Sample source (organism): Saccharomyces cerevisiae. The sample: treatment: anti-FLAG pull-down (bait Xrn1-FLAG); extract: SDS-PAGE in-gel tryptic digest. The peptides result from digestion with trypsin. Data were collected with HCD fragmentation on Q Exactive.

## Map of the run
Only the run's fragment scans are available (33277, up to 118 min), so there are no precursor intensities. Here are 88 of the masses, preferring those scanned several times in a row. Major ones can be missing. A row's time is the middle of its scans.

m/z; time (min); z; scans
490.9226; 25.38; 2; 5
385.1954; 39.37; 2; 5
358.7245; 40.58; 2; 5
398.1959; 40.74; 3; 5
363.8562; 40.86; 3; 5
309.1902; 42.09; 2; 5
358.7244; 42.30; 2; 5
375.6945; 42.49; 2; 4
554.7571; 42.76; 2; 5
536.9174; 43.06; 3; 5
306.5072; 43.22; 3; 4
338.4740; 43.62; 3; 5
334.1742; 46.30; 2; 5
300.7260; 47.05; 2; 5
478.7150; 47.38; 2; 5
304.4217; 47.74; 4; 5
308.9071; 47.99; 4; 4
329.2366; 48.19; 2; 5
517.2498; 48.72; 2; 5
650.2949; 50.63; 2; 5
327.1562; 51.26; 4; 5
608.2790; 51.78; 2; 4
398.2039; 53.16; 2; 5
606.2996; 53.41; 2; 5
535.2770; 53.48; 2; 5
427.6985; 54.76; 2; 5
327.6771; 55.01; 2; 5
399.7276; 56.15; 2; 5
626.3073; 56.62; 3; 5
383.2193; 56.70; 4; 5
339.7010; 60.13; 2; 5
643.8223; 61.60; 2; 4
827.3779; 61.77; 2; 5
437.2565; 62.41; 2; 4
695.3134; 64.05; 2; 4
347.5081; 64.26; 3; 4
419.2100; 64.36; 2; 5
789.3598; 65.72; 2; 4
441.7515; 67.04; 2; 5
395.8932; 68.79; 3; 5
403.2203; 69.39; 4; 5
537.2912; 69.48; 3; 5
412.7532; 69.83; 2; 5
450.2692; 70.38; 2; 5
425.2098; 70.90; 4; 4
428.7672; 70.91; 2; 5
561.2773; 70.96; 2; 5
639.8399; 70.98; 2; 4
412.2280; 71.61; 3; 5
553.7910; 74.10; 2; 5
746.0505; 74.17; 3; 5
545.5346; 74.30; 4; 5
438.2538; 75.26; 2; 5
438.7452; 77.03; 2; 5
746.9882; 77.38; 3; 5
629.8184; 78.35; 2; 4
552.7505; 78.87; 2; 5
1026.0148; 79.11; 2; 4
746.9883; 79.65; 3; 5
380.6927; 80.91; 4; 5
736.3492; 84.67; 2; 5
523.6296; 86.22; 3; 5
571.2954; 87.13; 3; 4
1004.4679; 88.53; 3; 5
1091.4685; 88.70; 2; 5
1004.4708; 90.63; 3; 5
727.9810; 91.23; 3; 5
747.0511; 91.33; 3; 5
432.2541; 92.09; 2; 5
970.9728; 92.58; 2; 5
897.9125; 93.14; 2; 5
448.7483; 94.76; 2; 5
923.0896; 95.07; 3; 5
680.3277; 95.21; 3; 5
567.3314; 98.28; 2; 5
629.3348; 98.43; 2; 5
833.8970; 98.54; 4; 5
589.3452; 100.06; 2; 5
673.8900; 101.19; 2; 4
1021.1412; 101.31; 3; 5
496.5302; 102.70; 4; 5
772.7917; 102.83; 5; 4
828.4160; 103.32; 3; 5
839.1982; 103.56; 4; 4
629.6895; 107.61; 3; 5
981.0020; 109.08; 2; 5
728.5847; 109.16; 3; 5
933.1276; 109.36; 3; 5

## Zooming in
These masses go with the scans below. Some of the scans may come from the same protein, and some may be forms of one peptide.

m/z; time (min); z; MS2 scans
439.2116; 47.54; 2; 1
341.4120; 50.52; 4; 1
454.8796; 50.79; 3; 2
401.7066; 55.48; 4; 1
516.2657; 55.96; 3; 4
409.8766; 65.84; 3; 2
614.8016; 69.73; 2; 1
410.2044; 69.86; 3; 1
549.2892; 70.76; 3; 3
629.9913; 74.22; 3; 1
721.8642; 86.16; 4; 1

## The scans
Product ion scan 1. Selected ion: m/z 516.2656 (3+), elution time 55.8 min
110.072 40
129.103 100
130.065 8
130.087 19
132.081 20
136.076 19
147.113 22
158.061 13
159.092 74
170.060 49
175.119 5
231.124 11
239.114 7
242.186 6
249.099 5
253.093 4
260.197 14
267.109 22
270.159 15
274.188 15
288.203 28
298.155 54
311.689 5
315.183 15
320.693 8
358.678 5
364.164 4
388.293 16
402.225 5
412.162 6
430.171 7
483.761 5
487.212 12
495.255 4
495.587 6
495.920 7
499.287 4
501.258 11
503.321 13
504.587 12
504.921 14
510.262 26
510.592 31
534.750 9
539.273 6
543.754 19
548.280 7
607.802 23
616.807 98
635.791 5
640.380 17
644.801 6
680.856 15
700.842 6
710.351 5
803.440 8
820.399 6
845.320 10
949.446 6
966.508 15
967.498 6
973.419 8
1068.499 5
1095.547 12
First choice: WKHEYYHDKLK
Probability correct: 99%
Marked peaks: 147.113 [y1], 260.197 [y2], 388.293 [y3], 503.321 [y4], 640.380 [y5], 320.693 [y5++], 803.440 [y6], 402.225 [y6++], 966.508 [y7], 483.761 [y7++], 1095.547 [y8], 548.280 [y8++], 616.807 [y9++], 680.856 [y10++], 315.183 [b2], 700.842 [b10++], 129.103 [y1-H2O], 130.087 [y1-NH3], 242.186 [y2-H2O], 311.689 [y5-H2O++], 539.273 [y8-H2O++], 607.802 [y9-H2O++], 298.155 [b2-NH3], 364.164 [b5-NH3++], 635.791 [b9-NH3++], 510.262 [prec-H2O+++], 510.592 [prec-NH3+++], 239.114 [internal-HE-CO], 249.099 [internal-HE-H2O], 253.093 [internal-HD], 267.109 [internal-HE], 412.162 [internal-HEY-H2O], 430.171 [internal-HEY], 110.072 [Imm-H], 136.076 [Imm-Y], 159.092 [Imm-W]

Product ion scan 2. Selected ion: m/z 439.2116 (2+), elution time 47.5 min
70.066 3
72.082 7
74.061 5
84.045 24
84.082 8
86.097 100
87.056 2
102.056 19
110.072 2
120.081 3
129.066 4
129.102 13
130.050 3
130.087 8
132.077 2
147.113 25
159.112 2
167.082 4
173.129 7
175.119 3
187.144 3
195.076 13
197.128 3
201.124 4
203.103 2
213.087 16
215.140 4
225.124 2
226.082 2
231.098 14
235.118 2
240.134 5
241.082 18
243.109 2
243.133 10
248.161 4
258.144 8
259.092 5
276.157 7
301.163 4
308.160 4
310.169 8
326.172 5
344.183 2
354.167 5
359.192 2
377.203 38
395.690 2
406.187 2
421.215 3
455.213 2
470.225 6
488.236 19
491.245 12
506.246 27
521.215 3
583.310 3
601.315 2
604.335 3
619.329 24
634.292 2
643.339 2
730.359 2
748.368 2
First choice: EELETEK
Probability correct: 99%
Marked peaks: 147.113 [y1], 276.157 [y2], 377.203 [y3], 506.246 [y4], 619.329 [y5], 310.169 [y5++], 748.368 [y6], 259.092 [b2], 129.102 [y1-H2O], 130.087 [y1-NH3], 258.144 [y2-H2O], 359.192 [y3-H2O], 488.236 [y4-H2O], 601.315 [y5-H2O], 301.163 [y5-H2O++], 730.359 [y6-H2O], 241.082 [b2-H2O], 354.167 [b3-H2O], 102.056 [a1], 231.098 [a2], 344.183 [a3], 215.140 [internal-EL-CO], 225.124 [internal-EL-H2O], 243.133 [internal-EL], 74.061 [Imm-T], 84.045 [Imm-E-H2O], 84.082 [Imm-K-NH3], 86.097 [Imm-L/I]

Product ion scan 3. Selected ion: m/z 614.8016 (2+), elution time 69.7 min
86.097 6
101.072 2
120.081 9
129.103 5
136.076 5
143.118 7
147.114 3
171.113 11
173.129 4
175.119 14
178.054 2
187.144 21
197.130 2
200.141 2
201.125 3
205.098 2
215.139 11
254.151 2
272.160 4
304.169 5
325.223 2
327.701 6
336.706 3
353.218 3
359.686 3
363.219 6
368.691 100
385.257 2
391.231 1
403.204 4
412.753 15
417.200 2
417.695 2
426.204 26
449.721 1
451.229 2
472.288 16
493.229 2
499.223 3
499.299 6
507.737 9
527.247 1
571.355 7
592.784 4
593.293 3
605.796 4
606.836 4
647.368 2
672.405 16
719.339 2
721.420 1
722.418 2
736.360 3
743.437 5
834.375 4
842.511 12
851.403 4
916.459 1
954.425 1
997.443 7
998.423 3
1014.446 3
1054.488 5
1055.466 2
First choice: TIYN(deam)ERFER
Probability correct: 99%
Marked peaks: 175.119 [y1], 451.229 [y3], 304.169 [y4++], 368.691 [y5++], 851.403 [y6], 426.204 [y6++], 507.737 [y7++], 215.139 [b2], 493.229 [b4], 1054.488 [b8], 719.339 [y5-NH3], 359.686 [y5-H2O++], 834.375 [y6-NH3], 417.200 [y6-H2O++], 417.695 [y6-NH3++], 997.443 [y7-NH3], 499.223 [y7-NH3++], 197.130 [b2-H2O], 187.144 [a2], 605.796 [prec-H2O++], 86.097 [Imm-L/I], 120.081 [Imm-F], 136.076 [Imm-Y]

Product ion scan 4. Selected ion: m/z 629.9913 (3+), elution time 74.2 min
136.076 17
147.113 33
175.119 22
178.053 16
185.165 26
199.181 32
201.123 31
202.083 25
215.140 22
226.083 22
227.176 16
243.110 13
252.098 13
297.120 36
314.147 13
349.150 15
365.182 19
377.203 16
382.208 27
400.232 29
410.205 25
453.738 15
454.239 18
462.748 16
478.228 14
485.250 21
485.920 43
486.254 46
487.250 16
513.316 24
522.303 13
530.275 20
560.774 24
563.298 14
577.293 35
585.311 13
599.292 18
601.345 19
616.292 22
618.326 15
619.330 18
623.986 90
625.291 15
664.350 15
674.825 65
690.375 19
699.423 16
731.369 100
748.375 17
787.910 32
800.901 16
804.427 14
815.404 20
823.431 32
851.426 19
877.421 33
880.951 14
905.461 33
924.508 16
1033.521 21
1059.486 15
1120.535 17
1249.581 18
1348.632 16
Against scan 2, the neutral mass is about 1010.54 Da heavier. The peaks in common include scan 2's y1, y3, y5 and y6.
First choice: QNAIIVEDKEELETEK
Probability correct: 99%
Marked peaks: 147.113 [y1], 377.203 [y3], 619.330 [y5], 748.375 [y6], 877.421 [y7], 1120.535 [y9], 560.774 [y9++], 1249.581 [y10], 625.291 [y10++], 1348.632 [y11], 674.825 [y11++], 731.369 [y12++], 787.910 [y13++], 823.431 [y14++], 243.110 [b2], 314.147 [b3], 616.292 [y10-H2O++], 226.083 [b2-NH3], 297.120 [b3-NH3], 410.205 [b4-NH3], 522.303 [b5-H2O], 623.986 [prec-H2O+++], 199.181 [internal-II-CO], 227.176 [internal-II]

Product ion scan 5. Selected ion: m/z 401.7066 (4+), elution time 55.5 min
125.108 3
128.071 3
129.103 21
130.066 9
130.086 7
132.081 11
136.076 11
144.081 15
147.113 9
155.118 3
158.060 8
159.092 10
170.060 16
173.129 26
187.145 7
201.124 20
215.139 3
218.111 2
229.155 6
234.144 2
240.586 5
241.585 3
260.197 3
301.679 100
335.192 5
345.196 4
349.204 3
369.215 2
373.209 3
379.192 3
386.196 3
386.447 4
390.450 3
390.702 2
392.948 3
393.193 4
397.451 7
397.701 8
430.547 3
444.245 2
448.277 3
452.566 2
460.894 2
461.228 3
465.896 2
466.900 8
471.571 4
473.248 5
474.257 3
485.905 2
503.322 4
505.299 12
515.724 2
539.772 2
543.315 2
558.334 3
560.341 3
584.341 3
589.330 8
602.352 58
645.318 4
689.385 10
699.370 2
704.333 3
First choice: WKHEYYHDK(cam)LK
Probability correct: 25%
Runners-up: WKHEYYHD(cam)KLK (15%)
Marked peaks under the best match: 147.113 [y1], 260.197 [y2], 560.341 [y4], 349.204 [y5++], 645.318 [y9++], 430.547 [y9+++], 473.248 [y10+++], 129.103 [y1-H2O], 130.086 [y1-NH3], 543.315 [y4-NH3], 218.111 [b3-NH3++], 397.451 [prec-NH3++++], 136.076 [Imm-Y], 159.092 [Imm-W], 397.701 [prec-NH3++++ isotope]

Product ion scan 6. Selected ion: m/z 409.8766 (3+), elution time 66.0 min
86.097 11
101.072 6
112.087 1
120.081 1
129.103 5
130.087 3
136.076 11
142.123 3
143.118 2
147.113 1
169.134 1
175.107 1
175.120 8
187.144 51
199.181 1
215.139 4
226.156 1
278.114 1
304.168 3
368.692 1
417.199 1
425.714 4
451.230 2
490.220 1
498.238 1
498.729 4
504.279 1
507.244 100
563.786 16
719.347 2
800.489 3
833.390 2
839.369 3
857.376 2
Against scan 3, this peptide measures about 0.98 Da lighter. The peaks in common include scan 3's b2, y1, y3, y4++ and y5++. Shifted by that mass, divided by the ion's charge: that scan's y6++ to 425.714, y7++ to 507.244.
First choice: TIYNERFER
Probability correct: 99%
Marked peaks: 175.120 [y1], 451.230 [y3], 304.168 [y4++], 368.692 [y5++], 425.714 [y6++], 507.244 [y7++], 563.786 [y8++], 215.139 [b2], 719.347 [y5-NH3], 833.390 [y6-NH3], 417.199 [y6-NH3++], 498.238 [y7-H2O++], 498.729 [y7-NH3++], 187.144 [a2], 278.114 [internal-YN], 86.097 [Imm-L/I], 112.087 [Imm-R-NH3], 120.081 [Imm-F], 136.076 [Imm-Y]

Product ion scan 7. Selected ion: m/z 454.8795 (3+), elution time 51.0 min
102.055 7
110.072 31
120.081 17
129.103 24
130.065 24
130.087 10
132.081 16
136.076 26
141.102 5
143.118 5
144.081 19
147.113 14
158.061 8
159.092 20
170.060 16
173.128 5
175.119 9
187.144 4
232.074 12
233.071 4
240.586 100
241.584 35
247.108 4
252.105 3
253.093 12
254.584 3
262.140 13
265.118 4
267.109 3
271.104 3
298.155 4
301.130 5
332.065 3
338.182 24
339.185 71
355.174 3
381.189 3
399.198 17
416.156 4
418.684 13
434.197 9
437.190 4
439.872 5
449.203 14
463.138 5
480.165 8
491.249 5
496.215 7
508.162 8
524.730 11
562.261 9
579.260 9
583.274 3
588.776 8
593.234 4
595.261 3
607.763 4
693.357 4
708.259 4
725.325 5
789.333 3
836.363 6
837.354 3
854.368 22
First choice: WKH(cam)EYYHDK
Probability correct: 45%
Runners-up: WK(cam)HEYYHDK (25%)
Marked peaks under the best match: 147.113 [y1], 262.140 [y2], 399.198 [y3], 562.261 [y4], 725.325 [y5], 854.368 [y6], 524.730 [y7++], 588.776 [y8++], 129.103 [y1-H2O], 130.087 [y1-NH3], 381.189 [y3-H2O], 836.363 [y6-H2O], 418.684 [y6-H2O++], 298.155 [b2-NH3], 491.249 [b3-H2O], 449.203 [prec-NH3+++], 416.156 [internal-YHD], 593.234 [internal-EYYH], 102.055 [Imm-E], 110.072 [Imm-H], 136.076 [Imm-Y], 159.092 [Imm-W]

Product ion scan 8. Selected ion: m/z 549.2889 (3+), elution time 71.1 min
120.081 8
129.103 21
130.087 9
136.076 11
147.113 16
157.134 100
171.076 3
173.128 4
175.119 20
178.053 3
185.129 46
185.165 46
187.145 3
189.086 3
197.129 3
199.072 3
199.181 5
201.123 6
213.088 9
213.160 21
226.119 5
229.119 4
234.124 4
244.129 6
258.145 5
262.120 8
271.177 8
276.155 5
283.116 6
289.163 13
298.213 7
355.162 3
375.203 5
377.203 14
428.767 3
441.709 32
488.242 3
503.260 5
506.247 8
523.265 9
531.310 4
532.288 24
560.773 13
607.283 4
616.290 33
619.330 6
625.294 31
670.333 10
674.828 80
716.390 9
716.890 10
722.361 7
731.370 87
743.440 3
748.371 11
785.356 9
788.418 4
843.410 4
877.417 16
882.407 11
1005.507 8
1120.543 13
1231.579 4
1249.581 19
Relative to scan 4, the neutral mass is about 242.11 Da lighter. Recurring here: that scan's y6, y7, y9, y9++, y10, y10++, y11++ and y12++.
First choice: AIIVEDKEELETEK
Probability correct: 99%
Marked peaks: 147.113 [y1], 276.155 [y2], 377.203 [y3], 506.247 [y4], 619.330 [y5], 748.371 [y6], 877.417 [y7], 1005.507 [y8], 503.260 [y8++], 1120.543 [y9], 560.773 [y9++], 1249.581 [y10], 625.294 [y10++], 674.828 [y11++], 731.370 [y12++], 185.129 [b2], 298.213 [b3], 129.103 [y1-H2O], 130.087 [y1-NH3], 258.145 [y2-H2O], 1231.579 [y10-H2O], 616.290 [y10-H2O++], 722.361 [y12-H2O++], 157.134 [a2], 185.165 [internal-IV-CO], 201.123 [internal-VE-CO], 213.160 [internal-IV], 229.119 [internal-VE], 244.129 [internal-DK]

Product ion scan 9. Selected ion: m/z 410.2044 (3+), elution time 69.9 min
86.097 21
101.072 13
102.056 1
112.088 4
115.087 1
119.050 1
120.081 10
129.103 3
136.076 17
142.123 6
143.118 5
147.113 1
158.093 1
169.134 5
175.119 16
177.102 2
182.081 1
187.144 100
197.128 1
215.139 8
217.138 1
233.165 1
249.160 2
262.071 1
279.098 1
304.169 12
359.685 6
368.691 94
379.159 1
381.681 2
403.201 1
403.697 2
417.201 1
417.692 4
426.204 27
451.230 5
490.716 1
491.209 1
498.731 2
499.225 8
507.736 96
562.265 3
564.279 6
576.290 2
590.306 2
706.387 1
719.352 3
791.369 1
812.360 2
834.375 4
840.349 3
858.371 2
Same neutral mass as scan 3, in a different charge state and at about the same time. The peaks in common include that scan's b2, y1, y3, y4++, y5++, y6++ and y7++.
First choice: TIYN(deam)ERFER
Probability correct: 99%
Marked peaks: 175.119 [y1], 451.230 [y3], 304.169 [y4++], 368.691 [y5++], 426.204 [y6++], 507.736 [y7++], 564.279 [y8++], 215.139 [b2], 158.093 [y1-NH3], 590.306 [y4-NH3], 719.352 [y5-NH3], 359.685 [y5-H2O++], 834.375 [y6-NH3], 417.201 [y6-H2O++], 417.692 [y6-NH3++], 498.731 [y7-H2O++], 499.225 [y7-NH3++], 197.128 [b2-H2O], 187.144 [a2], 279.098 [internal-YN(deam)], 562.265 [internal-ERFE], 86.097 [Imm-L/I], 102.056 [Imm-E], 112.088 [Imm-R-NH3], 120.081 [Imm-F], 136.076 [Imm-Y]

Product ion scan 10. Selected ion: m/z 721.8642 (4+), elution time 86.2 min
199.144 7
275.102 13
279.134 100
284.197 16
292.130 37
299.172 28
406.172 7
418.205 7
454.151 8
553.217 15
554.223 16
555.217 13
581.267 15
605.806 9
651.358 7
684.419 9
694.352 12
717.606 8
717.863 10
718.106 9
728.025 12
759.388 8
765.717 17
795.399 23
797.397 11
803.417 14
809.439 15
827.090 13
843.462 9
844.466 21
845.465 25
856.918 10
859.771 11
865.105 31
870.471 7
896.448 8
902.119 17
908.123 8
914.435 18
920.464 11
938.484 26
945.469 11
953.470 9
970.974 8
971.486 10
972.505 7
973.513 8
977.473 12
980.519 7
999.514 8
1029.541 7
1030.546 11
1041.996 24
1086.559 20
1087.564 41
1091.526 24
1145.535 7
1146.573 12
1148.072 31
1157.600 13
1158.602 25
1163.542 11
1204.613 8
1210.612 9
First choice: YQNAIIVEDKEELETEK(cam)TIYNER
Probability correct: 85%
Marked peaks: 418.205 [y3], 581.267 [y4], 694.352 [y5], 795.399 [y6], 980.519 [y7], 1210.612 [y9], 605.806 [y9++], 977.473 [y15++], 1041.996 [y16++], 1091.526 [y17++], 728.025 [y17+++], 1148.072 [y18++], 765.717 [y18+++], 1204.613 [y19++], 803.417 [y19+++], 827.090 [y20+++], 865.105 [y21+++], 292.130 [b2], 406.172 [b3], 717.863 [y11-H2O++], 275.102 [b2-NH3], 717.606 [prec-NH3++++], 299.172 [internal-NAI]

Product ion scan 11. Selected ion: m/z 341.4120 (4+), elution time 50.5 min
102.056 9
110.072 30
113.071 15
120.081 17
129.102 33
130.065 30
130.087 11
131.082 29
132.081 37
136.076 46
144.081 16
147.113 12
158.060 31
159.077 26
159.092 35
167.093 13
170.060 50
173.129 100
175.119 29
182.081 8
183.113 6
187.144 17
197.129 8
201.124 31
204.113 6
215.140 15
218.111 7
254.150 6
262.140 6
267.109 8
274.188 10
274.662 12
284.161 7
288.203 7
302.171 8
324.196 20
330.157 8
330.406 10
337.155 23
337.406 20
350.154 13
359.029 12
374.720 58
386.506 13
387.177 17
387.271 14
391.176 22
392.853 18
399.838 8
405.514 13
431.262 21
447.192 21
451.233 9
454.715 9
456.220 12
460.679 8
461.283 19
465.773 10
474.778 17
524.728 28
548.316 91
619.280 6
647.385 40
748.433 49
Relative to scan 1, the neutral mass is about 184.16 Da lighter. Recurring here: scan 1's y1. Shifted by that mass, divided by the ion's charge: that scan's y5 to 456.220 (y3 here), y6 to 619.280 (y4 here), y9++ to 524.728 (y7++ here).
First choice: WKHEYYH(cam)DK
Probability correct: 70%
Marked peaks: 147.113 [y1], 262.140 [y2], 456.220 [y3], 619.280 [y4], 524.728 [y7++], 350.154 [y7+++], 392.853 [y8+++], 129.102 [y1-H2O], 130.087 [y1-NH3], 447.192 [y6-H2O++], 218.111 [b3-NH3++], 337.155 [prec-NH3++++], 102.056 [Imm-E], 110.072 [Imm-H], 136.076 [Imm-Y], 159.092 [Imm-W], 337.406 [prec-NH3++++ isotope]

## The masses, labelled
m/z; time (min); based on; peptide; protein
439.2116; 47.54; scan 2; EELETEK; XRN1
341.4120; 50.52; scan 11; WKHEYYH(cam)DK (uncertain); XRN1, if the peptide is right
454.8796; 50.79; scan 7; WKH(cam)EYYHDK (only a guess); XRN1, if the peptide is right
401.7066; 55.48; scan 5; WKHEYYHDK(cam)LK (only a guess); XRN1, if the peptide is right
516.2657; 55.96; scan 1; WKHEYYHDKLK; XRN1
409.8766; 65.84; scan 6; TIYNERFER; XRN1
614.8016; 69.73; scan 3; TIYN(deam)ERFER; XRN1
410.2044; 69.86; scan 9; TIYN(deam)ERFER; XRN1
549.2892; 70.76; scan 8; AIIVEDKEELETEK; XRN1
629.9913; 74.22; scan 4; QNAIIVEDKEELETEK; XRN1
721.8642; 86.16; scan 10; YQNAIIVEDKEELETEK(cam)TIYNER; XRN1

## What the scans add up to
- Scans 1, 2, 3, 4, 6, 8, 9 and 10: 6 peptides of 5'-3' exoribonuclease 1 (XRN1, P22147). These scans cover residues 485-521 of its 1528 residues. Scans 5, 7 and 11 may belong here too.